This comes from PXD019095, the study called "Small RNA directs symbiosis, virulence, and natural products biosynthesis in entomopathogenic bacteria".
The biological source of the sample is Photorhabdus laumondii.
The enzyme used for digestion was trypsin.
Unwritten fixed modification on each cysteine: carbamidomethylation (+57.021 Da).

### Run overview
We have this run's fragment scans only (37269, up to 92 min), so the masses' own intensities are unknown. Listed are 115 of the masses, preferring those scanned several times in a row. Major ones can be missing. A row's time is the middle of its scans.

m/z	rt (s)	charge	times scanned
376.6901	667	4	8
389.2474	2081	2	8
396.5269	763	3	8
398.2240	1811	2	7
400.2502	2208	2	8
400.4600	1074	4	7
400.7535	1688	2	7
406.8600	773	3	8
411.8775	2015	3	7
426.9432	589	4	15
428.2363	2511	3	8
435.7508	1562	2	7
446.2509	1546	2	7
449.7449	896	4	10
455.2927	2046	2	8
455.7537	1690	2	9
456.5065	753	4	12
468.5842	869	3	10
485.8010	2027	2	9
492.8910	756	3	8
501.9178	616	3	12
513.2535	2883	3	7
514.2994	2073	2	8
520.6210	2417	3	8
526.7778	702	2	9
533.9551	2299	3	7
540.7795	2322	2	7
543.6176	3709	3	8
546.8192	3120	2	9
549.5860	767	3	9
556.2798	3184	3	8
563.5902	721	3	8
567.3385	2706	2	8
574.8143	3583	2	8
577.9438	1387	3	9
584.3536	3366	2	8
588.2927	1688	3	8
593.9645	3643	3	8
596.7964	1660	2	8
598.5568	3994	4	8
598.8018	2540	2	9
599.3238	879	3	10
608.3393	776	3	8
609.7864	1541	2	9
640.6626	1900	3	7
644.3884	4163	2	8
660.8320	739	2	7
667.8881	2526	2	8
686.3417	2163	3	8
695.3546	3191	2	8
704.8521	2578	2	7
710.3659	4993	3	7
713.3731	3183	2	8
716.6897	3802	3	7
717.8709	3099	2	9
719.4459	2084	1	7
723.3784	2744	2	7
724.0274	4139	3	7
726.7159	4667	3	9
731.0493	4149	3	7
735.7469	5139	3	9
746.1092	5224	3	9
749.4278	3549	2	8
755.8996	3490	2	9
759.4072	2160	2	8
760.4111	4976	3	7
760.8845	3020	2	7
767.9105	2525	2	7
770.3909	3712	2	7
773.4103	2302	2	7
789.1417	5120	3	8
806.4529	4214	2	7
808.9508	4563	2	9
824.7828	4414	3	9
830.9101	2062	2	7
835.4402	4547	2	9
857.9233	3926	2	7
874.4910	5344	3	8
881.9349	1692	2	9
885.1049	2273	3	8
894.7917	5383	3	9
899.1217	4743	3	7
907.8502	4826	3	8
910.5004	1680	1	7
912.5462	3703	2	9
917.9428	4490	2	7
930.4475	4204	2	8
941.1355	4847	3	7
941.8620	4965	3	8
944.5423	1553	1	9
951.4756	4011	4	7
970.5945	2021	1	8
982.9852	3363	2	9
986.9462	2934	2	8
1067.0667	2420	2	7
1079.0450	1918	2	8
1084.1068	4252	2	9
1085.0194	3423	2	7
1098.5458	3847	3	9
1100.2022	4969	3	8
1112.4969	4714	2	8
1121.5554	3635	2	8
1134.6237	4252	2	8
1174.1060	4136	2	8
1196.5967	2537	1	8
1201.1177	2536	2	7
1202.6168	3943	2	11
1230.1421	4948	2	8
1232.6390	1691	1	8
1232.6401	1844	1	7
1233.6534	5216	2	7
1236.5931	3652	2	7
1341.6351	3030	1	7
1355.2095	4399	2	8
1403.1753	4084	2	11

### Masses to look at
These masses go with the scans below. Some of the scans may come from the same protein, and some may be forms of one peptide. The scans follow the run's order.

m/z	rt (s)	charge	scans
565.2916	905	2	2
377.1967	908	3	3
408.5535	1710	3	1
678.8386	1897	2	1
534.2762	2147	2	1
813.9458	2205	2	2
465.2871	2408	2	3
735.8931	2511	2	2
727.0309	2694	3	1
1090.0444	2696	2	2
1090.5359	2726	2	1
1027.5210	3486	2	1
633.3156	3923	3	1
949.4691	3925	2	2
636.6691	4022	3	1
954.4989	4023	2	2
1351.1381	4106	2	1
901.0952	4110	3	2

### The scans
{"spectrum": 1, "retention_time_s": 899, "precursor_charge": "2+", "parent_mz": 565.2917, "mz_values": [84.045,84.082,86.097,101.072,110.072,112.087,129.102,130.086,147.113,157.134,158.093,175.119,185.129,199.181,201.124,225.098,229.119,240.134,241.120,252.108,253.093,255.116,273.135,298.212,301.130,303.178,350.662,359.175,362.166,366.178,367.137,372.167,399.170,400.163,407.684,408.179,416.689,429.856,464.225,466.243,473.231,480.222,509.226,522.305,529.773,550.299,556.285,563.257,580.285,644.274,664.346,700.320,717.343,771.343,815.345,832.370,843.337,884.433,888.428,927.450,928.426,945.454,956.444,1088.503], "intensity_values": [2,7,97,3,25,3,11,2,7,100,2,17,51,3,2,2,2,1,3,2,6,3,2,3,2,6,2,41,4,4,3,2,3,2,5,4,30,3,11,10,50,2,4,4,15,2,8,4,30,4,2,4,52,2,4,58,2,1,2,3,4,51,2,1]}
Best match: AIIDHNYQR
Probability correct: 99%
From: ATP-dependent zinc metalloprotease FtsH (ftsH, A0A6L9JP09)
Assigned peaks: a2 at 157.134 | imm L/I at 86.097 | y6 at 832.370 | y5 at 717.343 | b2 at 185.129 | y7 at 945.454 | y7(2+) at 473.231 | y5(2+) at 359.175 | y6(2+) at 416.689 | y4 at 580.285 | imm H at 110.072 | y1 at 175.119 | y8(2+) at 529.773 | y7-H2O(2+) at 464.225 | y3 at 466.243 | parent-H2O(2+) at 556.285 | int. DH at 253.093 | y2 at 303.178 | y6-H2O(2+) at 407.684 | y6-NH3 at 815.345 | int. IDH at 366.178 | y5-NH3 at 700.320 | y4-NH3 at 563.257 | y6-NH3(2+) at 408.179 | y7-NH3 at 928.426 | a5 at 522.305 | y7-H2O at 927.450 | imm Q at 101.072 | b3 at 298.212 | imm R-NH3 at 112.087 | int. DHN at 367.137 | int. HN at 252.108 | b5 at 550.299 | b6 at 664.346 | int. IDHN at 480.222 | y5-NH3(2+) at 350.662 | int. ID at 229.119 | imm Q-NH3 at 84.045 | int. ID-CO at 201.124 | y1-NH3 at 158.093 | int. DH-CO at 225.098

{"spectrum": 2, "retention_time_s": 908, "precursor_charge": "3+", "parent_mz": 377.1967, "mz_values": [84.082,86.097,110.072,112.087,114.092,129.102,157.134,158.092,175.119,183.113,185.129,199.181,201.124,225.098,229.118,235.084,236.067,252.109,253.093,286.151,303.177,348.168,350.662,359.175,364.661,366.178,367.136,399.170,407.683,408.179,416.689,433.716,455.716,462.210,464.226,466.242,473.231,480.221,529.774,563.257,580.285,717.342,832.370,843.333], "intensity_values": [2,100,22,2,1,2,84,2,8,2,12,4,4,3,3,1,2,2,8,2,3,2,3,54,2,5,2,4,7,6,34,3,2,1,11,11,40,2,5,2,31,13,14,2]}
Same neutral mass as scan 1, at another charge and at about the same time. Shared peaks include that scan's y3, y4, y5, y5(2+), y6, y6(2+), y7(2+) and y8(2+).
Best match: AIIDHNYQR
Probability correct: 99%
From: ATP-dependent zinc metalloprotease FtsH (ftsH, A0A6L9JP09)
Assigned peaks: imm L/I at 86.097 | a2 at 157.134 | y5(2+) at 359.175 | y7(2+) at 473.231 | y6(2+) at 416.689 | y4 at 580.285 | imm H at 110.072 | y6 at 832.370 | y5 at 717.342 | b2 at 185.129 | y3 at 466.242 | y7-H2O(2+) at 464.226 | int. DH at 253.093 | y1 at 175.119 | y6-H2O(2+) at 407.683 | y6-NH3(2+) at 408.179 | int. IDH at 366.178 | y8(2+) at 529.774 | int. ID-CO at 201.124 | y2 at 303.177 | y5-NH3(2+) at 350.662 | int. DH-CO at 225.098 | int. ID at 229.118 | y4-NH3 at 563.257 | int. IDHN at 480.221 | int. HN at 252.109 | y1-NH3 at 158.092 | imm R-NH3 at 112.087 | y2-NH3 at 286.151 | int. DHN at 367.136

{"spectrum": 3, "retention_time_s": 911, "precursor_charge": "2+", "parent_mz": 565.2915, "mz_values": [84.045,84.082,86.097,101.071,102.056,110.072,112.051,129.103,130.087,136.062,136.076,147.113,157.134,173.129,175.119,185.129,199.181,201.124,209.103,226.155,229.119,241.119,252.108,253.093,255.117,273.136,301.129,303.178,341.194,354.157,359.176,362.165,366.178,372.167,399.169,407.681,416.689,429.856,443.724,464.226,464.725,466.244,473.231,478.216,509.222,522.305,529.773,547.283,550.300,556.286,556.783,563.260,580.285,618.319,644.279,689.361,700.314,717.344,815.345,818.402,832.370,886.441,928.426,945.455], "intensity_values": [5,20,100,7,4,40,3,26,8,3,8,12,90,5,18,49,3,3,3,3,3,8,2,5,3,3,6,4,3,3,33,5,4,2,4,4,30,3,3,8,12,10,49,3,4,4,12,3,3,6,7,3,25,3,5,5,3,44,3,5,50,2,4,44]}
Same neutral mass as scan 2, at another charge and at about the same time. The peaks in common include scan 2's y3, y4, y5, y5(2+), y6, y6(2+), y7(2+) and y8(2+).
Best match: AIIDHNYQR
Probability correct: 99%
From: ATP-dependent zinc metalloprotease FtsH (ftsH, A0A6L9JP09)
Assigned peaks: imm L/I at 86.097 | a2 at 157.134 | y6 at 832.370 | y7(2+) at 473.231 | b2 at 185.129 | y5 at 717.344 | y7 at 945.455 | imm H at 110.072 | y5(2+) at 359.176 | y6(2+) at 416.689 | y4 at 580.285 | y1 at 175.119 | y8(2+) at 529.773 | y3 at 466.244 | y7-H2O(2+) at 464.226 | imm Y at 136.076 | imm Q at 101.071 | parent-NH3(2+) at 556.783 | parent-H2O(2+) at 556.286 | int. DH at 253.093 | imm Q-NH3 at 84.045 | y2 at 303.178 | y7-NH3 at 928.426 | y6-H2O(2+) at 407.681 | a5 at 522.305 | int. IDH at 366.178 | int. ID at 229.119 | int. ID-CO at 201.124 | b5 at 550.300 | y5-NH3 at 700.314 | y4-NH3 at 563.260 | y6-NH3 at 815.345 | int. HN at 252.108

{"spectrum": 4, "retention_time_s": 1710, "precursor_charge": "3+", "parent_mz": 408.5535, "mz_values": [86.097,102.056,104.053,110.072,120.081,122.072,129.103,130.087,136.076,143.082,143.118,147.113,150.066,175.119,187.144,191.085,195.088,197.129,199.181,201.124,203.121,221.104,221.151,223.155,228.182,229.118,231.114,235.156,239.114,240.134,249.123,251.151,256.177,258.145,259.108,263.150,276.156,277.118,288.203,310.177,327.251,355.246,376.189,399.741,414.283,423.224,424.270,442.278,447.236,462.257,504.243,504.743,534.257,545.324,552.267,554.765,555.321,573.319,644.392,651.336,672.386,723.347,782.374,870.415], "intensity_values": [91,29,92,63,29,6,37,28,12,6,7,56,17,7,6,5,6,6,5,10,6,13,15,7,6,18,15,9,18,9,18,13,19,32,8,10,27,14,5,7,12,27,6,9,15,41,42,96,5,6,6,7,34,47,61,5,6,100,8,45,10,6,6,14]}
Best match: RVVSMVEFEK
Probability correct: 99%
From: ATP-dependent zinc metalloprotease FtsH (ftsH, A0A6L9JP09)
Assigned peaks: b5 at 573.319 | b4 at 442.278 | imm M at 104.053 | y4 at 552.267 | y1 at 147.113 | a5 at 545.324 | y5 at 651.336 | b4-H2O at 424.270 | y3 at 423.224 | y1-H2O at 129.103 | y4-H2O at 534.257 | y2-H2O at 258.145 | b2-NH3(2+) at 120.081 | imm E at 102.056 | y1-NH3 at 130.087 | b3 at 355.246 | y2 at 276.156 | b2 at 256.177 | int. EF-CO at 249.123 | int. VE at 229.118 | a4 at 414.283 | int. MV at 231.114 | int. EF at 277.118 | a3 at 327.251 | int. VE-CO at 201.124 | b6 at 672.386 | a6 at 644.392 | int. EF-H2O at 259.108 | a2 at 228.182 | int. MV-CO at 203.121 | y6 at 782.374 | int. VEF at 376.189

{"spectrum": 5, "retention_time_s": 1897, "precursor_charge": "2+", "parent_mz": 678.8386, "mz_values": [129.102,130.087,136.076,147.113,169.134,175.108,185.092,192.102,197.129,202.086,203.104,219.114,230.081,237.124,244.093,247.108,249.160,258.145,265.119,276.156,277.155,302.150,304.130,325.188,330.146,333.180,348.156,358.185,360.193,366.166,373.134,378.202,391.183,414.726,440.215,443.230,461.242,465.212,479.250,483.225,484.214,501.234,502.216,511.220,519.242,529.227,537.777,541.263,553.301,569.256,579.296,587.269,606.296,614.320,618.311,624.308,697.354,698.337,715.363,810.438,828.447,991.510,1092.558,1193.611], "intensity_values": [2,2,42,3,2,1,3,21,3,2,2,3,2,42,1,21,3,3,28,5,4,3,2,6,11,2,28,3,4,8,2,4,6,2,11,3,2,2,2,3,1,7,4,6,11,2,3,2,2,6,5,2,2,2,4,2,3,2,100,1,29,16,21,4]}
Best match: YTTYLPVQDEK
Probability correct: 99%
From: ATP-dependent zinc metalloprotease FtsH (ftsH, A0A6L9JP09)
Assigned peaks: y6 at 715.363 | imm Y at 136.076 | a2 at 237.124 | y7 at 828.447 | b3-H2O at 348.156 | b2 at 265.119 | y9 at 1092.558 | b2-H2O at 247.108 | y8 at 991.510 | int. PVQD at 440.215 | y4 at 519.242 | b3 at 366.166 | y4-H2O at 501.234 | int. PVQ at 325.188 | int. PVQDE at 569.256 | y3 at 391.183 | b4-H2O at 511.220 | y2 at 276.156 | int. TYL-H2O at 360.193 | y4-NH3 at 502.216 | y10 at 1193.611 | int. YL at 277.155 | y5 at 618.311 | int. TYL at 378.202 | y6-H2O at 697.354 | int. YL-CO at 249.160 | y2-H2O at 258.145 | int. PV at 197.129 | int. TT-H2O at 185.092 | y9-H2O(2+) at 537.777 | y6(2+) at 358.185 | y1 at 147.113 | int. TTYL at 479.250 | int. PV-CO at 169.134 | y6-NH3 at 698.337 | y7(2+) at 414.726 | y1-H2O at 129.102 | int. QDE at 373.134 | y1-NH3 at 130.087 | b4 at 529.227 | b5-H2O at 624.308 | int. TT at 203.104 | y7-H2O at 810.438 | int. TT-CO at 175.108 | int. QD at 244.093

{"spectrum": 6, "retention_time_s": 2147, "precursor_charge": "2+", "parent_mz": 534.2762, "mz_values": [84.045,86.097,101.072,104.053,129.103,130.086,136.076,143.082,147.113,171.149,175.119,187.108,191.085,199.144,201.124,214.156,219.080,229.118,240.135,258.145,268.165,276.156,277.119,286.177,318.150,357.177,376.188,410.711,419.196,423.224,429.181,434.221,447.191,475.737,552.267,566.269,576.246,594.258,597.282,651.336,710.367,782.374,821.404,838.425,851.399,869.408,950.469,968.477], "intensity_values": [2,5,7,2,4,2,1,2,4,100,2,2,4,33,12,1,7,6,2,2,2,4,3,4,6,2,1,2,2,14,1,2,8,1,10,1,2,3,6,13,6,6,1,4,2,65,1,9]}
Relative to scan 4, the neutral mass is about 156.10 Da lighter. The peaks in common include scan 4's y1, y2, y3, y4, y5 and y6. Shifted by that mass: scan 4's b3 to 199.144 (b2 here), b4 to 286.177 (b3 here).
Best match: VVSMVEFEK
Probability correct: 99%
From: ATP-dependent zinc metalloprotease FtsH (ftsH, A0A6L9JP09)
Assigned peaks: a2 at 171.149 | y7 at 869.408 | b2 at 199.144 | y3 at 423.224 | y5 at 651.336 | y4 at 552.267 | y8 at 968.477 | int. SMVE at 447.191 | int. SM at 219.080 | y6 at 782.374 | int. VSM at 318.150 | y2 at 276.156 | y1 at 147.113 | int. SM-CO at 191.085 | b3 at 286.177 | y1-H2O at 129.103 | int. EF at 277.119 | y2-H2O at 258.145 | b3-H2O at 268.165 | imm E-H2O at 84.045 | y7-H2O at 851.399 | imm M at 104.053 | int. VS at 187.108 | y1-NH3 at 130.086 | y8-H2O at 950.469 | y8-H2O(2+) at 475.737 | int. VEF at 376.188
Probably mixed in: DLQIYMQR (2+, m/z 533.77): y1 at 175.119 | b2 at 229.118 | b3 at 357.177 | y3 at 434.221 | y4 at 597.282 | y5 at 710.367 | y6 at 838.425

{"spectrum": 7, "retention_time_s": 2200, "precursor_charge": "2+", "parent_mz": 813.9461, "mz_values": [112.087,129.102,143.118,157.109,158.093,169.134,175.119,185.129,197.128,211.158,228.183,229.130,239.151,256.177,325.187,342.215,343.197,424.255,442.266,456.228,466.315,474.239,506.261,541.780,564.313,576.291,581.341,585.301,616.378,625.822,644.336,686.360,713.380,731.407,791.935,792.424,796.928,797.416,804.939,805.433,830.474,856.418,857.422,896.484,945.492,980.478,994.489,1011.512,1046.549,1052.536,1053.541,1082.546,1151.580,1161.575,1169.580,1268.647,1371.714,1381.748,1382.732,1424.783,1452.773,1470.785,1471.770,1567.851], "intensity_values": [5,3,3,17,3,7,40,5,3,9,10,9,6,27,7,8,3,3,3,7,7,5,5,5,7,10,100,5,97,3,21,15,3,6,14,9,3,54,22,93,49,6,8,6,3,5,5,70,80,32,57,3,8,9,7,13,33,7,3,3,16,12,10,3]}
Best match: RVPLDTDVDASVIAR
Probability correct: 99%
From: ATP-dependent zinc metalloprotease FtsH (ftsH, A0A6L9JP09)
Assigned peaks: b5 at 581.341 | y6 at 616.378 | parent-NH3(2+) at 805.433 | y10 at 1046.549 | b9 at 1011.512 | b7 at 797.416 | y8 at 830.474 | y1 at 175.119 | y13 at 1371.714 | b2 at 256.177 | parent-H2O(2+) at 804.939 | y1-H2O at 157.109 | b14 at 1452.773 | y13(2+) at 686.360 | b12 at 1268.647 | y14 at 1470.785 | y14+i at 1471.770 | a2 at 228.183 | b11-H2O(2+) at 576.291 | y11 at 1161.575 | y2-NH3 at 229.130 | b11-H2O at 1151.580 | y3-NH3 at 342.215 | b5-NH3 at 564.313 | int. VP-CO at 169.134 | b4 at 466.315 | b11 at 1169.580 | b8 at 896.484 | y7 at 731.407 | b2-NH3 at 239.151 | int. IA at 185.129 | b9-NH3 at 994.489 | imm R-NH3 at 112.087 | b9(2+) at 506.261 | b10(2+) at 541.780 | b12-H2O(2+) at 625.822 | a14 at 1424.783 | y1-NH3 at 158.093 | y9 at 945.492 | b10 at 1082.546 | int. VP at 197.128

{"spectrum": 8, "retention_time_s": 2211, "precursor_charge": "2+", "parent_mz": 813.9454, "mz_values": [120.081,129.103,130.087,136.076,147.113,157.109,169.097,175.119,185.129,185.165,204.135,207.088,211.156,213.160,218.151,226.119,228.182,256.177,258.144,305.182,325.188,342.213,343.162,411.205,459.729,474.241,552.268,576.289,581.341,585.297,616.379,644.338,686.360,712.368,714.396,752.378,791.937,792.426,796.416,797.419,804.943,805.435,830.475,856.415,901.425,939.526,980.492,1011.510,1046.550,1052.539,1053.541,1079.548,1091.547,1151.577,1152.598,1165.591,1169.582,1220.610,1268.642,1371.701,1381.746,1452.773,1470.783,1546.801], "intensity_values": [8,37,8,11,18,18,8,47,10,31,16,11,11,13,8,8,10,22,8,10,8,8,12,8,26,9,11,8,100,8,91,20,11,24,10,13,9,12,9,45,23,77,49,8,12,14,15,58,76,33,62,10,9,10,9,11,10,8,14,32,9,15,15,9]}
The same precursor as scan 7 and at about the same time. Shared peaks include that scan's b12, b14, y1, y6, y8, y10, y13(2+) and y14.
Best match: RVPLDTDVDASVIAR
Probability correct: 99%
From: ATP-dependent zinc metalloprotease FtsH (ftsH, A0A6L9JP09)
Assigned peaks: b5 at 581.341 | y6 at 616.379 | parent-NH3(2+) at 805.435 | y10 at 1046.550 | b9 at 1011.510 | y8 at 830.475 | y1 at 175.119 | b7 at 797.419 | int. VI-CO at 185.165 | parent-H2O(2+) at 804.943 | b2 at 256.177 | y1-H2O at 157.109 | b14 at 1452.773 | y14 at 1470.783 | b12 at 1268.642 | int. VI at 213.160 | y13(2+) at 686.360 | b11 at 1169.582 | int. IA at 185.129 | a2 at 228.182 | b11-H2O at 1151.577 | b13 at 1381.746 | b11-H2O+i at 1152.598 | y3-NH3 at 342.213 | b11-H2O(2+) at 576.289 | b11(2+) at 585.297 | int. ASV at 258.144

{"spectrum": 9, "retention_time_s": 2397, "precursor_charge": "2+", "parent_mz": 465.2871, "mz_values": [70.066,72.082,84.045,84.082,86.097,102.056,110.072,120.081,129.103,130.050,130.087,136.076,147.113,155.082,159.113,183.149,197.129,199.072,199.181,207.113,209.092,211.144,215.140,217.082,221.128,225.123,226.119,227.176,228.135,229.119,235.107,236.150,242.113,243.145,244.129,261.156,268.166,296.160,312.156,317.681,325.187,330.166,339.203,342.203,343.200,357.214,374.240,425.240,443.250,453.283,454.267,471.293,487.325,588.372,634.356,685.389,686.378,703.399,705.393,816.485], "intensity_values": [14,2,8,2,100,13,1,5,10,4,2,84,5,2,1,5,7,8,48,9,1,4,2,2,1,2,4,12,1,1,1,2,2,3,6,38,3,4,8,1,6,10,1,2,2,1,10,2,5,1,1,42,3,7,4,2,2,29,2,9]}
Best match: LLDTLLNK
Probability correct: 99%
From: ATP-dependent zinc metalloprotease FtsH (ftsH, A0A6L9JP09)
Assigned peaks: imm L/I at 86.097 | a2 at 199.181 | y2 at 261.156 | y6 at 703.399 | b2 at 227.176 | y3 at 374.240 | y1-H2O at 129.103 | int. LDT at 330.166 | y7 at 816.485 | int. LDT-H2O at 312.156 | int. DT-H2O at 199.072 | int. TL-H2O at 197.129 | y5 at 588.372 | y2-NH3 at 244.129 | y1 at 147.113 | b4 at 443.250 | y2-H2O at 243.145 | y4 at 487.325 | b3 at 342.203 | y6-H2O at 685.389 | imm K-NH3 at 84.082 | y6-H2O(2+) at 343.200 | int. DT at 217.082 | y1-NH3 at 130.087 | b4-H2O at 425.240 | int. TL at 215.140 | y6-NH3 at 686.378 | int. LD at 229.119 | y3-NH3 at 357.214 | int. LN at 228.135

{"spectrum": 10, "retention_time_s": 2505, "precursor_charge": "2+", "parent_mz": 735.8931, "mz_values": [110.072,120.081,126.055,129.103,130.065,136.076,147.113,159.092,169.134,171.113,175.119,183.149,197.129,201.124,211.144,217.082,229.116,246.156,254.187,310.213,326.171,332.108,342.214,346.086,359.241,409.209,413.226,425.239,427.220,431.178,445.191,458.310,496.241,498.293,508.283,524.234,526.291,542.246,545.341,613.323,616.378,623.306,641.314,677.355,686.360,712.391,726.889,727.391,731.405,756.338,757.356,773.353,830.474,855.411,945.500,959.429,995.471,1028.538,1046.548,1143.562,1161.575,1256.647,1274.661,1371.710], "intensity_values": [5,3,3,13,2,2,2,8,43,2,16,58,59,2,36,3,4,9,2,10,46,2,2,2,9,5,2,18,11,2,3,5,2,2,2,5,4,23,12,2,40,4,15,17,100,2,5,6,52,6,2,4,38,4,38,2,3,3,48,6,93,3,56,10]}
Relative to scan 8, this peptide measures about 156.10 Da lighter. The peaks in common include scan 8's y1, y6, y8, y10 and y13(2+). Moved by the same mass: that scan's b5 to 425.239 (b4 here), b7 to 641.314 (b6 here), b9 to 855.411 (b8 here).
Best match: VPLDTDVDASVIAR
Probability correct: 99%
From: ATP-dependent zinc metalloprotease FtsH (ftsH, A0A6L9JP09)
Assigned peaks: y13(2+) at 686.360 | y11 at 1161.575 | b2 at 197.129 | int. PL-CO at 183.149 | y12 at 1274.661 | y7 at 731.405 | y10 at 1046.548 | int. PLD at 326.171 | a2 at 169.134 | y6 at 616.378 | y9 at 945.500 | y8 at 830.474 | int. PL at 211.144 | int. PLDTD at 542.246 | b4 at 425.239 | y13-H2O(2+) at 677.355 | y1 at 175.119 | b6 at 641.314 | y5 at 545.341 | int. PLDT at 427.220 | b3 at 310.213 | y13 at 1371.710 | y3 at 359.241 | y2 at 246.156 | parent-H2O(2+)+i at 727.391 | y11-H2O at 1143.562 | parent-H2O(2+) at 726.889 | y4 at 458.310 | b5 at 526.291 | int. LD at 229.116 | b6-H2O at 623.306 | b8 at 855.411 | y12-H2O at 1256.647 | int. DT at 217.082 | int. LDTD at 445.191 | b10-H2O at 995.471 | y10-H2O at 1028.538 | int. LD-CO at 201.124 | a5 at 498.293 | a6 at 613.323 | int. DTD at 332.108 | int. DTDV at 431.178 | y3-NH3 at 342.214

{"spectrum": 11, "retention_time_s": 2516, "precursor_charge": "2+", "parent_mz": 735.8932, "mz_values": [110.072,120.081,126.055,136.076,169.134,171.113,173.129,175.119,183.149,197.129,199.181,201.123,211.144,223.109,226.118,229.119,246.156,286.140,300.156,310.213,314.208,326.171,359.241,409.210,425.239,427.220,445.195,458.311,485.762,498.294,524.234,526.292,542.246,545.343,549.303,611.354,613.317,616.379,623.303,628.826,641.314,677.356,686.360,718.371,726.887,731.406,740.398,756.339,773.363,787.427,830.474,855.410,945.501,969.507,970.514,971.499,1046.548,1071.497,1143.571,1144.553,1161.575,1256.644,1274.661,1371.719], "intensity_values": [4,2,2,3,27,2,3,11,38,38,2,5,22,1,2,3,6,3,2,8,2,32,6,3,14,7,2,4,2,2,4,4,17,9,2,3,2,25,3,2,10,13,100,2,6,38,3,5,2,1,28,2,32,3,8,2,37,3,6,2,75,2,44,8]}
The same precursor as scan 10 and at about the same time. Shared peaks include that scan's y7, y8, y9, y10, y11, y12, y13 and y13(2+).
Best match: VPLDTDVDASVIAR
Probability correct: 99%
From: ATP-dependent zinc metalloprotease FtsH (ftsH, A0A6L9JP09)
Assigned peaks: y13(2+) at 686.360 | y11 at 1161.575 | y12 at 1274.661 | b2 at 197.129 | y7 at 731.406 | int. PL-CO at 183.149 | y10 at 1046.548 | y9 at 945.501 | int. PLD at 326.171 | y8 at 830.474 | a2 at 169.134 | y6 at 616.379 | int. PL at 211.144 | int. PLDTD at 542.246 | b4 at 425.239 | y13-H2O(2+) at 677.356 | y1 at 175.119 | b6 at 641.314 | y5 at 545.343 | y13 at 1371.719 | b3 at 310.213 | int. PLDT at 427.220 | parent-H2O(2+) at 726.887 | y2 at 246.156 | y3 at 359.241 | y11-H2O at 1143.571 | int. LD-CO at 201.123 | b5 at 526.292 | y4 at 458.311 | int. VDA at 286.140 | b6-H2O at 623.303 | int. LD at 229.119 | y12-H2O(2+) at 628.826 | b8 at 855.410 | a6 at 613.317 | a5 at 498.294 | y11-NH3 at 1144.553 | y12-H2O at 1256.644 | int. LDTD at 445.195

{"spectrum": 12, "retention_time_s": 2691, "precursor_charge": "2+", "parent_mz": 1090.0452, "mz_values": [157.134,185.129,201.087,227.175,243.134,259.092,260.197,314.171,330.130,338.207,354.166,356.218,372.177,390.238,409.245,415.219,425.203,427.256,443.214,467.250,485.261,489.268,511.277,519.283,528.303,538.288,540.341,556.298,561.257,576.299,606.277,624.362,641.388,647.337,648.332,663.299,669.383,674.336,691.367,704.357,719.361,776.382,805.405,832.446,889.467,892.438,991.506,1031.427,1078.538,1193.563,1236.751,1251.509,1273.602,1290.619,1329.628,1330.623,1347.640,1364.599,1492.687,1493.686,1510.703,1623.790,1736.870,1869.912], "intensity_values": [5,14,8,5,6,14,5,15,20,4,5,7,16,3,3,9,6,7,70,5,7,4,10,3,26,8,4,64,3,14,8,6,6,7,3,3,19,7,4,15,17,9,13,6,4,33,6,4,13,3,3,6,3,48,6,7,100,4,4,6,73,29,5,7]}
Best match: LAEEIIYGPDSVSTGASNDIK
Probability correct: 99%
From: ATP-dependent zinc metalloprotease FtsH (ftsH, A0A6L9JP09)
Assigned peaks: y14 at 1347.640 | y15 at 1510.703 | b4 at 443.214 | b5 at 556.298 | y13 at 1290.619 | y9 at 892.438 | y16 at 1623.790 | a5 at 528.303 | int. AEE at 330.130 | b6 at 669.383 | int. EEI at 372.177 | y7 at 704.357 | b3 at 314.171 | int. EE at 259.092 | y5 at 576.299 | b2 at 185.129 | y11 at 1078.538 | y8 at 805.405 | a4 at 415.219 | b5-H2O at 538.288 | int. AE at 201.087 | y14-NH3 at 1330.623 | int. EEII at 485.261 | y6 at 647.337 | int. EII at 356.218 | b4-H2O at 425.203 | a6 at 641.388 | int. EI at 243.134 | y10 at 991.506 | b7 at 832.446 | y15-NH3 at 1493.686 | y14-H2O at 1329.628 | y2 at 260.197 | a2 at 157.134 | int. II at 227.175 | int. EEI-H2O at 354.166 | y17 at 1736.870 | int. EII-H2O at 338.207 | y15-H2O at 1492.687 | b8 at 889.467 | y4 at 489.268 | y13-NH3 at 1273.602 | y6+i at 648.332 | y12 at 1193.563 | int. IIY at 390.238 | int. EIIY at 519.283

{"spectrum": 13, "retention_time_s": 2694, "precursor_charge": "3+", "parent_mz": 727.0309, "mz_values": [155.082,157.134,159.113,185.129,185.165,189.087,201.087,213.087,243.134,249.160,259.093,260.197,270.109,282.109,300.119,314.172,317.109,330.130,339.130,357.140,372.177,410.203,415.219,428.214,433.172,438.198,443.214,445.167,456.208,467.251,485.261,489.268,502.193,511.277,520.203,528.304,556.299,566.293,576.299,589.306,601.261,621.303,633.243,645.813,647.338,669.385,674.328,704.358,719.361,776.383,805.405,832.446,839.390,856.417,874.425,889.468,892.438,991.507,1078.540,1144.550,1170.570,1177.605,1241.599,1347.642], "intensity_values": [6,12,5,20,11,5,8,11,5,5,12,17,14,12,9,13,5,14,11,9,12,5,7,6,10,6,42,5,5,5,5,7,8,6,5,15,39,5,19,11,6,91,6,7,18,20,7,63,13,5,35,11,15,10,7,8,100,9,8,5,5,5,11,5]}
The same neutral mass as scan 12, in a different charge state and at about the same time. The peaks in common include that scan's y5, y6, y7, y8, y9, y10, y11 and y14.
Best match: LAEEIIYGPDSVSTGASNDIK
Probability correct: 99%
From: ATP-dependent zinc metalloprotease FtsH (ftsH, A0A6L9JP09)
Assigned peaks: y9 at 892.438 | y7 at 704.358 | b4 at 443.214 | b5 at 556.299 | y8 at 805.405 | b2 at 185.129 | b6 at 669.385 | y5 at 576.299 | y6 at 647.338 | y2 at 260.197 | a5 at 528.304 | int. GPD at 270.109 | int. AEE at 330.130 | b3 at 314.172 | a2 at 157.134 | int. EE at 259.093 | int. EEI at 372.177 | int. PDS-H2O at 282.109 | int. PD at 213.087 | b7 at 832.446 | int. YGPD at 433.172 | int. PDS at 300.119 | int. GPDS at 357.140 | y10 at 991.507 | b8 at 889.468 | y11 at 1078.540 | int. AE at 201.087 | y13(2+) at 645.813 | y4 at 489.268 | y14(2+) at 674.328 | y9-H2O at 874.425 | a4 at 415.219 | int. GP at 155.082 | int. SND at 317.109 | b11-H2O at 1170.570 | int. ST at 189.087 | int. EEII at 485.261 | int. EI at 243.134 | y14 at 1347.642

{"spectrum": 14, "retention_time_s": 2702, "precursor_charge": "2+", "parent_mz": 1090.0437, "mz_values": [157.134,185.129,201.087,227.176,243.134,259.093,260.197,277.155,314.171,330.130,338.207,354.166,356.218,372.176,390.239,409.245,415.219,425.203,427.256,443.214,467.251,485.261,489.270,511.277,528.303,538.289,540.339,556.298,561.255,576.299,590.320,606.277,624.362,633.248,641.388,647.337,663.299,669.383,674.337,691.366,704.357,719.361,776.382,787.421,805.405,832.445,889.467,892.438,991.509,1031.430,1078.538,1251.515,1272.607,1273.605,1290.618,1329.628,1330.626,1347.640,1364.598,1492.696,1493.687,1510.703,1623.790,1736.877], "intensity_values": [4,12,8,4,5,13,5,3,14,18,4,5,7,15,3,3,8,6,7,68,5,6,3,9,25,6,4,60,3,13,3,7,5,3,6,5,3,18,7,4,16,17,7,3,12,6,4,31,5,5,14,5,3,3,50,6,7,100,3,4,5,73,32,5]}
Same neutral mass as scan 13, in a different charge state and at about the same time. The peaks in common include scan 13's y5, y6, y7, y8, y9, y10, y11 and y14.
Best match: LAEEIIYGPDSVSTGASNDIK
Probability correct: 99%
From: ATP-dependent zinc metalloprotease FtsH (ftsH, A0A6L9JP09)
Assigned peaks: y14 at 1347.640 | y15 at 1510.703 | b4 at 443.214 | b5 at 556.298 | y13 at 1290.618 | y16 at 1623.790 | y9 at 892.438 | a5 at 528.303 | b6 at 669.383 | int. AEE at 330.130 | y7 at 704.357 | int. EEI at 372.176 | b3 at 314.171 | y11 at 1078.538 | int. EE at 259.093 | y5 at 576.299 | b2 at 185.129 | y8 at 805.405 | int. AE at 201.087 | a4 at 415.219 | y14-H2O+i at 1330.626 | int. EII at 356.218 | b7 at 832.445 | b5-H2O at 538.289 | int. EEII at 485.261 | y14-H2O at 1329.628 | a6 at 641.388 | b4-H2O at 425.203 | y10 at 991.509 | y15-NH3 at 1493.687 | int. EI at 243.134 | y6 at 647.337 | y2 at 260.197 | y17 at 1736.877 | int. EEI-H2O at 354.166 | y15-H2O at 1492.696 | b8 at 889.467 | int. II at 227.176 | a2 at 157.134 | int. EII-H2O at 338.207 | int. IIY at 390.239 | y4 at 489.270 | y13-H2O+i at 1273.605 | y13-H2O at 1272.607 | int. IY at 277.155

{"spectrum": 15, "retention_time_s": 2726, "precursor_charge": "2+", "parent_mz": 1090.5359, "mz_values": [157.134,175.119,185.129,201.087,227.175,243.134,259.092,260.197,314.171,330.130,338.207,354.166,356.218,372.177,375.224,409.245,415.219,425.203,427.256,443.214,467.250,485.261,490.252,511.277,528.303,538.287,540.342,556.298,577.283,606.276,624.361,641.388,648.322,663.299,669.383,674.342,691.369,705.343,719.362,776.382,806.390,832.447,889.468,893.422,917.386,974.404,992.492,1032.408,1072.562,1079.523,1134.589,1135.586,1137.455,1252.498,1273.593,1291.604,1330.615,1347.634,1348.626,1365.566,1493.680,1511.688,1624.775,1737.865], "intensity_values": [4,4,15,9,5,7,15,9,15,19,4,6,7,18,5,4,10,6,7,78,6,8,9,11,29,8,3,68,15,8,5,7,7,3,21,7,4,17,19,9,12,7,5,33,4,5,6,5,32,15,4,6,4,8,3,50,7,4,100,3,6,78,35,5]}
Compared with scan 12, this peptide measures about 0.98 Da heavier. The peaks in common include scan 12's b2, b3, b4, b5, b6, b7, b8 and y2. Shifted by that mass: that scan's y4 to 490.252, y5 to 577.283, y6 to 648.322, y7 to 705.343, y8 to 806.390.
Best match: LAEEIIYGPDSVSTGASN(deam)DIK
Probability correct: 99%
From: ATP-dependent zinc metalloprotease FtsH (ftsH, A0A6L9JP09)
Assigned peaks: y14 at 1348.626 | y15 at 1511.688 | b4 at 443.214 | b5 at 556.298 | y13 at 1291.604 | y16 at 1624.775 | y9 at 893.422 | a5 at 528.303 | b6 at 669.383 | int. AEE at 330.130 | int. EEI at 372.177 | y7 at 705.343 | int. EE at 259.092 | b3 at 314.171 | b2 at 185.129 | y5 at 577.283 | y11 at 1079.523 | y8 at 806.390 | a4 at 415.219 | y2 at 260.197 | int. AE at 201.087 | y4 at 490.252 | b5-H2O at 538.287 | int. EEII at 485.261 | b7 at 832.447 | y6 at 648.322 | y14-H2O at 1330.615 | a6 at 641.388 | int. EII at 356.218 | int. EI at 243.134 | int. EEI-H2O at 354.166 | b4-H2O at 425.203 | y15-H2O at 1493.680 | y10 at 992.492 | b8 at 889.468 | y17 at 1737.865 | y3 at 375.224 | int. II at 227.175 | int. EII-H2O at 338.207 | a2 at 157.134 | y13-H2O at 1273.593

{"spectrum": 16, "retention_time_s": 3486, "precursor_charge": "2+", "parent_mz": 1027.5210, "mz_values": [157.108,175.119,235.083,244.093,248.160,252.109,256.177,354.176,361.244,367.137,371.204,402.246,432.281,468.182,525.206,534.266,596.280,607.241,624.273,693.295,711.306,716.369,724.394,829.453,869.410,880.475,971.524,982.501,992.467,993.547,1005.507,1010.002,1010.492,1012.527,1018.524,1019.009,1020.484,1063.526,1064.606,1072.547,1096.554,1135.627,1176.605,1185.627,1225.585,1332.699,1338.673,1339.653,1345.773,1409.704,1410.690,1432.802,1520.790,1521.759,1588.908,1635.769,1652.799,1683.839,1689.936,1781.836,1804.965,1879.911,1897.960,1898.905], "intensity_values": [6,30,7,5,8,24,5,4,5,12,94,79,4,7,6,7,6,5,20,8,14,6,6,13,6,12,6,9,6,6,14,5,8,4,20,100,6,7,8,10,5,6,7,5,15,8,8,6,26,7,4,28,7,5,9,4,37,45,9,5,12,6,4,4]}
Best match: RVDYSTFINELAQDQVR
Probability correct: 99%
From: ATP-dependent zinc metalloprotease FtsH (ftsH, A0A6L9JP09)
Assigned peaks: parent-NH3(2+) at 1019.009 | b3 at 371.204 | y3 at 402.246 | y14 at 1683.839 | b14 at 1652.799 | y1 at 175.119 | parent-H2O(2+) at 1018.524 | b10 at 1225.585 | y7 at 829.453 | y9 at 1072.547 | b8 at 982.501 | b11 at 1338.673 | y11 at 1332.699 | b4 at 534.266 | y13 at 1520.790 | b12 at 1409.704 | b16 at 1879.911 | y6 at 716.369 | b7 at 869.410 | y1-H2O at 157.108 | b2 at 256.177 | b9 at 1096.554 | y15-NH3 at 1781.836 | y10 at 1185.627 | int. NE at 244.093 | b12+i at 1410.690 | b14-NH3 at 1635.769 | b3-NH3 at 354.176 | y16 at 1897.960

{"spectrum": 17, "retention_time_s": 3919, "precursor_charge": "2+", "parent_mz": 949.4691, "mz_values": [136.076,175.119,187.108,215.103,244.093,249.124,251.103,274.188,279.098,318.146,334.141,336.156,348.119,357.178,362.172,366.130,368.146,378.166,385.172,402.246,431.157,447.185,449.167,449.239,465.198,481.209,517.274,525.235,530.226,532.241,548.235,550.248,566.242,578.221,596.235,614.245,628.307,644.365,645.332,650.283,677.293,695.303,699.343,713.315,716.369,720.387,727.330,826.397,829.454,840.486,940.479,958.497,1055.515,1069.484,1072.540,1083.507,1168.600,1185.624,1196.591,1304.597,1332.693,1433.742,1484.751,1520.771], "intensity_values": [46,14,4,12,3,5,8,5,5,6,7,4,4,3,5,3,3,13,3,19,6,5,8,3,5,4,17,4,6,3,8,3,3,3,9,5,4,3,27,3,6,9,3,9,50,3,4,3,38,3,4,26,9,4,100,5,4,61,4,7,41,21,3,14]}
Against scan 16, this peptide measures about 156.10 Da lighter. Shared peaks include that scan's y1, y3, y6, y7, y9, y10, y11 and y13. Moved by the same mass: that scan's b3 to 215.103 (b2 here), b4 to 378.166 (b3 here), b7 to 713.315 (b6 here), b8 to 826.397 (b7 here), b10 to 1069.484 (b9 here).
Best match: VDYSTFINELAQDQVR
Probability correct: 99%
From: ATP-dependent zinc metalloprotease FtsH (ftsH, A0A6L9JP09)
Assigned peaks: y9 at 1072.540 | y10 at 1185.624 | y6 at 716.369 | imm Y at 136.076 | y11 at 1332.693 | y7 at 829.454 | y5 at 645.332 | y8 at 958.497 | y12 at 1433.742 | y3 at 402.246 | y4 at 517.274 | y1 at 175.119 | y13 at 1520.771 | b3 at 378.166 | b2 at 215.103 | b6 at 713.315 | y9-NH3 at 1055.515 | b6-H2O at 695.303 | b5-H2O at 548.235 | int. YS at 251.103 | int. STF-H2O at 318.146 | y2 at 274.188 | int. TF at 249.124 | int. DY at 279.098 | b4 at 465.198 | b4-H2O at 447.185 | y10-NH3 at 1168.600 | b9 at 1069.484 | int. STF at 336.156 | int. DYS-H2O at 348.119 | a2 at 187.108 | y5-NH3 at 628.307 | int. NE at 244.093 | int. INE at 357.178 | y6-NH3 at 699.343 | b5 at 566.242 | int. DYS at 366.130 | int. STFI at 449.239 | b7 at 826.397

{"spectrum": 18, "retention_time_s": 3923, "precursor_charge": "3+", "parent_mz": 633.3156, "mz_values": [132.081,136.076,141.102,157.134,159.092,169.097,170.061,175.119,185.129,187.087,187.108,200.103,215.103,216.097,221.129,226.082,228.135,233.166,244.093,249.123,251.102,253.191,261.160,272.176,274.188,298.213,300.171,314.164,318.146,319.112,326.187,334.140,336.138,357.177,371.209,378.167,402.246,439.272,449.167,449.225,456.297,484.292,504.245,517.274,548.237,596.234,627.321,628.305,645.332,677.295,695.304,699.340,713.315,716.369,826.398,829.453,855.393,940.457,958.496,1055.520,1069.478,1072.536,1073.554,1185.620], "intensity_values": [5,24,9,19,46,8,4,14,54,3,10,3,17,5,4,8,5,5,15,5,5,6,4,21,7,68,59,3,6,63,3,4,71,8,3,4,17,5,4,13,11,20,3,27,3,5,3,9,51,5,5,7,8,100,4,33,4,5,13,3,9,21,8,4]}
Same neutral mass as scan 17, in a different charge state and at about the same time. Recurring here: scan 17's y3, y4, y5, y6, y7, y8, y9 and y10.
Best match: VDYSTFINELAQDQVR
Probability correct: 99%
From: ATP-dependent zinc metalloprotease FtsH (ftsH, A0A6L9JP09)
Assigned peaks: y6 at 716.369 | int. LA at 185.129 | y5 at 645.332 | y7 at 829.453 | y4 at 517.274 | imm Y at 136.076 | y9 at 1072.536 | int. LA-CO at 157.134 | b2 at 215.103 | y3 at 402.246 | int. NE at 244.093 | y1 at 175.119 | y8 at 958.496 | a2 at 187.108 | b9 at 1069.478 | y5-NH3 at 628.305 | y9+i at 1073.554 | b6 at 713.315 | int. INE at 357.177 | int. NE-H2O at 226.082 | y6-NH3 at 699.340 | y2 at 274.188 | int. FI-CO at 233.166 | int. NE-CO at 216.097 | int. YS at 251.102 | int. IN at 228.135 | b6-H2O at 695.304 | int. TF at 249.123 | b3 at 378.167 | b7 at 826.398 | int. FI at 261.160 | y10 at 1185.620 | int. TF-CO at 221.129 | b5-H2O at 548.237 | int. FINE at 504.245 | int. AQ at 200.103 | y5-H2O(2+) at 314.164 | y9-NH3 at 1055.520

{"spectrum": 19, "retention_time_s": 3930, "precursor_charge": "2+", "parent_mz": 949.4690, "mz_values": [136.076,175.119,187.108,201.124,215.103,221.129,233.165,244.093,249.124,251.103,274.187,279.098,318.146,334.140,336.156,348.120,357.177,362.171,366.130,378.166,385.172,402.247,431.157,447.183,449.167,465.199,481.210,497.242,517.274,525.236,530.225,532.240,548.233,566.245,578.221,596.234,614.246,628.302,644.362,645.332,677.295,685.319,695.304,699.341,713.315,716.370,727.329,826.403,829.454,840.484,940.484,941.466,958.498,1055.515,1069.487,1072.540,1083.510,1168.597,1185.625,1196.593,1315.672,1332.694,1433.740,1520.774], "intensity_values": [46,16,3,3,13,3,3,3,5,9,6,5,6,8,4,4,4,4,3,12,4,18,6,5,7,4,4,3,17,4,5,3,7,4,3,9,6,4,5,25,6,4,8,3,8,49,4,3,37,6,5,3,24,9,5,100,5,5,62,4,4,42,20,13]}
The same precursor as scan 17 and at about the same time. Shared peaks include that scan's y6, y7, y8, y9, y10, y11, y12 and y13.
Best match: VDYSTFINELAQDQVR
Probability correct: 99%
From: ATP-dependent zinc metalloprotease FtsH (ftsH, A0A6L9JP09)
Assigned peaks: y9 at 1072.540 | y10 at 1185.625 | y6 at 716.370 | imm Y at 136.076 | y11 at 1332.694 | y7 at 829.454 | y5 at 645.332 | y8 at 958.498 | y12 at 1433.740 | y3 at 402.247 | y4 at 517.274 | y1 at 175.119 | b2 at 215.103 | y13 at 1520.774 | b3 at 378.166 | y9-NH3 at 1055.515 | int. YS at 251.103 | b6 at 713.315 | b6-H2O at 695.304 | b5-H2O at 548.233 | int. STF-H2O at 318.146 | y2 at 274.187 | b4-H2O at 447.183 | y10-NH3 at 1168.597 | b9 at 1069.487 | int. DY at 279.098 | int. TF at 249.124 | b4 at 465.199 | int. STF at 336.156 | int. DYS-H2O at 348.120 | b5 at 566.245 | int. INE at 357.177 | a6 at 685.319 | y5-NH3 at 628.302 | y11-NH3 at 1315.672 | a2 at 187.108 | int. DYS at 366.130 | b7 at 826.403 | y6-NH3 at 699.341 | int. TF-CO at 221.129 | y8-NH3 at 941.466 | int. NE at 244.093

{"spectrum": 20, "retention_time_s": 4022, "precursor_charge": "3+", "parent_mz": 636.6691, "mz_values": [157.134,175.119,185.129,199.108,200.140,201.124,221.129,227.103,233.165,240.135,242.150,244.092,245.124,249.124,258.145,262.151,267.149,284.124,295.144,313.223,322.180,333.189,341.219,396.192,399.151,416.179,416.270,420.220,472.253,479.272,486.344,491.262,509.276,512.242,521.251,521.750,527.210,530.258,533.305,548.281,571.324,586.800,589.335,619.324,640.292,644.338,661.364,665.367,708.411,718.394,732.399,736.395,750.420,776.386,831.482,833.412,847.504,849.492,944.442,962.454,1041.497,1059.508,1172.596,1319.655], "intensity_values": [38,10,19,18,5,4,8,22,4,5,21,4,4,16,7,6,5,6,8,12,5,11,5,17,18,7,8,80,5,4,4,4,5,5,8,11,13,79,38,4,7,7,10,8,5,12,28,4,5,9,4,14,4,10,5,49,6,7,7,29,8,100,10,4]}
Best match: ALGVTFFLPEGDQISASR
Probability correct: 99%
From: ATP-dependent zinc metalloprotease FtsH (ftsH, A0A6L9JP09)
Assigned peaks: y10 at 1059.508 | y4 at 420.220 | y10(2+) at 530.258 | y8 at 833.412 | y5 at 533.305 | a2 at 157.134 | y9 at 962.454 | y6 at 661.364 | int. PE at 227.103 | b3 at 242.150 | b2 at 185.129 | int. PE-CO at 199.108 | int. PEGD at 399.151 | int. TFF at 396.192 | int. TF at 249.124 | int. PEGDQ at 527.210 | a4 at 313.223 | y6-NH3 at 644.338 | y3 at 333.189 | y10-NH3(2+) at 521.750 | y7 at 776.386 | y1 at 175.119 | y11 at 1172.596 | b6 at 589.335 | b7-H2O at 718.394 | y10-H2O(2+) at 521.251 | int. TF-CO at 221.129 | int. FF at 295.144 | y10-H2O at 1041.497 | b6-H2O at 571.324 | y11(2+) at 586.800 | y9-H2O at 944.442 | b8 at 849.492 | int. GVT at 258.145 | int. PEG at 284.124 | y2 at 262.151 | int. PEGDQI at 640.292 | int. GVT-H2O at 240.135 | int. FF-CO at 267.149 | b4 at 341.219 | y6-H2O(2+) at 322.180 | b8-H2O at 831.482 | int. TFFL at 509.276 | y12 at 1319.655 | y2-NH3 at 245.124 | int. DQ at 244.092 | int. VT at 201.124

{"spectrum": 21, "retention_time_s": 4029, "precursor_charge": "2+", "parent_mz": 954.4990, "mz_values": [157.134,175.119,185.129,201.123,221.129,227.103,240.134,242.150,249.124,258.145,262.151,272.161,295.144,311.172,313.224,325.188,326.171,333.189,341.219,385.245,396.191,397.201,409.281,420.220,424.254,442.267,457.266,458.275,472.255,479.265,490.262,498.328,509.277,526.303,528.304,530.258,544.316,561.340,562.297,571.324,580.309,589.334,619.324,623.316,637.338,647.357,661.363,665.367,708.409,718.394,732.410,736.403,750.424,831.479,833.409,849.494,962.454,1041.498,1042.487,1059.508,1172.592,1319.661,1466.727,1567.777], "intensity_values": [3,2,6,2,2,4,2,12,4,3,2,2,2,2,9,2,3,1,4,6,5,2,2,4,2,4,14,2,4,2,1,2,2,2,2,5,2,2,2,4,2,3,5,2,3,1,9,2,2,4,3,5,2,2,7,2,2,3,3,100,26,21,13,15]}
The same neutral mass as scan 20, at another charge and at about the same time. The peaks in common include that scan's y4, y6, y8, y9, y10, y10(2+), y11 and y12.
Best match: ALGVTFFLPEGDQISASR
Probability correct: 99%
From: ATP-dependent zinc metalloprotease FtsH (ftsH, A0A6L9JP09)
Assigned peaks: y10 at 1059.508 | y11 at 1172.592 | y12 at 1319.661 | y14 at 1567.777 | y13 at 1466.727 | b3 at 242.150 | a4 at 313.224 | y6 at 661.363 | y8 at 833.409 | b2 at 185.129 | b7 at 736.403 | int. TFF at 396.191 | y10(2+) at 530.258 | int. TF at 249.124 | int. PE at 227.103 | y4 at 420.220 | b6-H2O at 571.324 | b7-H2O at 718.394 | b4 at 341.219 | b5 at 442.267 | a2 at 157.134 | b6 at 589.334 | int. GVT at 258.145 | y10-NH3 at 1042.487 | y10-H2O at 1041.498 | int. GVT-H2O at 240.134 | a7 at 708.409 | b5-H2O at 424.254 | y9 at 962.454 | b8 at 849.494 | b8-H2O at 831.479 | int. TF-CO at 221.129 | int. VT at 201.123 | int. ISA at 272.161 | a6 at 561.340 | y1 at 175.119 | int. TFF+i at 397.201 | int. FF at 295.144 | y2 at 262.151 | int. TFFL at 509.277 | y3 at 333.189

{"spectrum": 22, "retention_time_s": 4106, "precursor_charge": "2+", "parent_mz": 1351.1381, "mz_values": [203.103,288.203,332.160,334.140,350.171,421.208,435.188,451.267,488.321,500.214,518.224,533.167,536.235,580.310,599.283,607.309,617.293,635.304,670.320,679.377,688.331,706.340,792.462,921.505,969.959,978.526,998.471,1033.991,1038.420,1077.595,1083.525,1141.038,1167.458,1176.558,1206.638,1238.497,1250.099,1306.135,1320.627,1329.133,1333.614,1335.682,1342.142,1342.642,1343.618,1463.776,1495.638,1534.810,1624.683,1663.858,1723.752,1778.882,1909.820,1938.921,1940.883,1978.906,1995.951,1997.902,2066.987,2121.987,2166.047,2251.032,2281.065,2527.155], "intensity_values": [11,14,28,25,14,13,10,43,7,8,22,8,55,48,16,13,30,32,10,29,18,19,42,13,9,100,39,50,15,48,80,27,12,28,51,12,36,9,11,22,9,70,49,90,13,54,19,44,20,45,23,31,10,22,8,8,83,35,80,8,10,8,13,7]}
Best match: TTFADVAGCDEAKEEVGELVEYLR
Probability correct: 99%
From: ATP-dependent zinc metalloprotease FtsH (ftsH, A0A6L9JP09)
Assigned peaks: y8 at 978.526 | parent-H2O(2+)+i at 1342.642 | y17 at 1995.951 | y19(2+) at 1083.525 | y18 at 2066.987 | y11 at 1335.682 | b5 at 536.235 | y12 at 1463.776 | y10 at 1206.638 | y18(2+) at 1033.991 | parent-H2O(2+) at 1342.142 | y4 at 580.310 | y9 at 1077.595 | y14 at 1663.858 | y13 at 1534.810 | y3 at 451.267 | y6 at 792.462 | y17(2+) at 998.471 | y22(2+) at 1250.099 | b6 at 635.304 | y15 at 1778.882 | b6-H2O at 617.293 | y5 at 679.377 | b3-H2O at 332.160 | y21(2+) at 1176.558 | y20(2+) at 1141.038 | int. FAD at 334.140 | b16 at 1723.752 | b5-H2O at 518.224 | y16 at 1938.921 | b15 at 1624.683 | b14 at 1495.638 | b7 at 706.340 | b7-H2O at 688.331 | b10 at 1038.420 | b3 at 350.171 | y2 at 288.203 | a6 at 607.309 | y20 at 2281.065 | y7 at 921.505 | b4 at 421.208 | b12 at 1238.497 | b11 at 1167.458 | b2 at 203.103 | y19 at 2166.047 | int. TFAD at 435.188 | b18 at 1909.820 | y16(2+) at 969.959 | y17-NH3 at 1978.906 | b23 at 2527.155

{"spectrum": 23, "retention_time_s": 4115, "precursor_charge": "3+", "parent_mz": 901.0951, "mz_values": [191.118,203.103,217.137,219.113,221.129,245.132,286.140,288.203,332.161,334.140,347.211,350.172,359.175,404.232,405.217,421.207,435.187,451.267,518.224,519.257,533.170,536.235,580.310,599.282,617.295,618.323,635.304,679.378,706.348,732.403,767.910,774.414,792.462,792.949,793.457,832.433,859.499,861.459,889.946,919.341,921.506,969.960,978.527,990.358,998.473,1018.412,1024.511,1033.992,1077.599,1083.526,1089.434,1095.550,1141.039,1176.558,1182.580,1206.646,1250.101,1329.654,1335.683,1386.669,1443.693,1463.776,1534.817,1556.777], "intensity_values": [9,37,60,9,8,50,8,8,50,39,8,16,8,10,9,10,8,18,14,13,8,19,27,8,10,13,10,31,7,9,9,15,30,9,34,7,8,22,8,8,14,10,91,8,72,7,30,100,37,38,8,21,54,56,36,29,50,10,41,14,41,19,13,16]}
The same neutral mass as scan 22, in a different charge state and at about the same time. The peaks in common include that scan's y13, y16(2+), y17(2+), y18(2+), y19(2+), y20(2+), y21(2+) and y22(2+).
Best match: TTFADVAGCDEAKEEVGELVEYLR
Probability correct: 99%
From: ATP-dependent zinc metalloprotease FtsH (ftsH, A0A6L9JP09)
Assigned peaks: y18(2+) at 1033.992 | y8 at 978.527 | y17(2+) at 998.473 | y21(2+) at 1176.558 | y20(2+) at 1141.039 | y22(2+) at 1250.101 | b3-H2O at 332.161 | y11 at 1335.683 | int. FAD at 334.140 | y19(2+) at 1083.526 | b2 at 203.103 | y9 at 1077.599 | y5 at 679.378 | y6 at 792.462 | y10 at 1206.646 | y4 at 580.310 | b5 at 536.235 | y12 at 1463.776 | y3 at 451.267 | b3 at 350.172 | y7 at 921.506 | b5-H2O at 518.224 | y13 at 1534.817 | b4 at 421.207 | b6-H2O at 617.295 | y16(2+) at 969.960 | b6 at 635.304 | int. FA at 219.113 | int. FA-CO at 191.118 | y13(2+) at 767.910 | int. ADV at 286.140 | int. TFAD at 435.187 | y15(2+) at 889.946 | y2 at 288.203 | y14(2+) at 832.433 | b7 at 706.348
Probably mixed in: MIIGGFSAYSGVVDWAK (2+, m/z 900.95): b2 at 245.132 | y3 at 404.232 | y4 at 519.257 | y5 at 618.323 | y7 at 774.414 | y8 at 861.459 | y9 at 1024.511 | y10 at 1095.550 | y11 at 1182.580 | y12 at 1329.654 | y13 at 1386.669 | y14 at 1443.693 | y15 at 1556.777

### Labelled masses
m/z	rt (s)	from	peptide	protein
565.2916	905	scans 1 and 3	AIIDHNYQR	ftsH
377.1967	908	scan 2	AIIDHNYQR	ftsH
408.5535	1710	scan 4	RVVSMVEFEK	ftsH
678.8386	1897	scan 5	YTTYLPVQDEK	ftsH
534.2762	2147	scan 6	VVSMVEFEK	ftsH
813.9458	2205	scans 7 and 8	RVPLDTDVDASVIAR	ftsH
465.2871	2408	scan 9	LLDTLLNK	ftsH
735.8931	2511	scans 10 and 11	VPLDTDVDASVIAR	ftsH
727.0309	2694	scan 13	LAEEIIYGPDSVSTGASNDIK	ftsH
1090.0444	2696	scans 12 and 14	LAEEIIYGPDSVSTGASNDIK	ftsH
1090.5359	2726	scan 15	LAEEIIYGPDSVSTGASN(deam)DIK	ftsH
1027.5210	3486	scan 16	RVDYSTFINELAQDQVR	ftsH
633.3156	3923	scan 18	VDYSTFINELAQDQVR	ftsH
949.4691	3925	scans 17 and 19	VDYSTFINELAQDQVR	ftsH
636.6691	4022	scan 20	ALGVTFFLPEGDQISASR	ftsH
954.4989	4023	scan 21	ALGVTFFLPEGDQISASR	ftsH
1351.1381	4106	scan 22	TTFADVAGCDEAKEEVGELVEYLR	ftsH
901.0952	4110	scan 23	TTFADVAGCDEAKEEVGELVEYLR	ftsH

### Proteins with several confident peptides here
- Scans 1, 2, 3, 4, 5, 6, 7, 8, 9, 10, 11, 12, 13, 14, 15, 16, 17, 18, 19, 20, 21, 22 and 23: 12 peptides of ATP-dependent zinc metalloprotease FtsH (ftsH, A0A6L9JP09). These scans cover residues 31-47, 66-84, 149-172, 337-351, 378-387, 442-459, 474-494 and 551-559 of its 650 residues.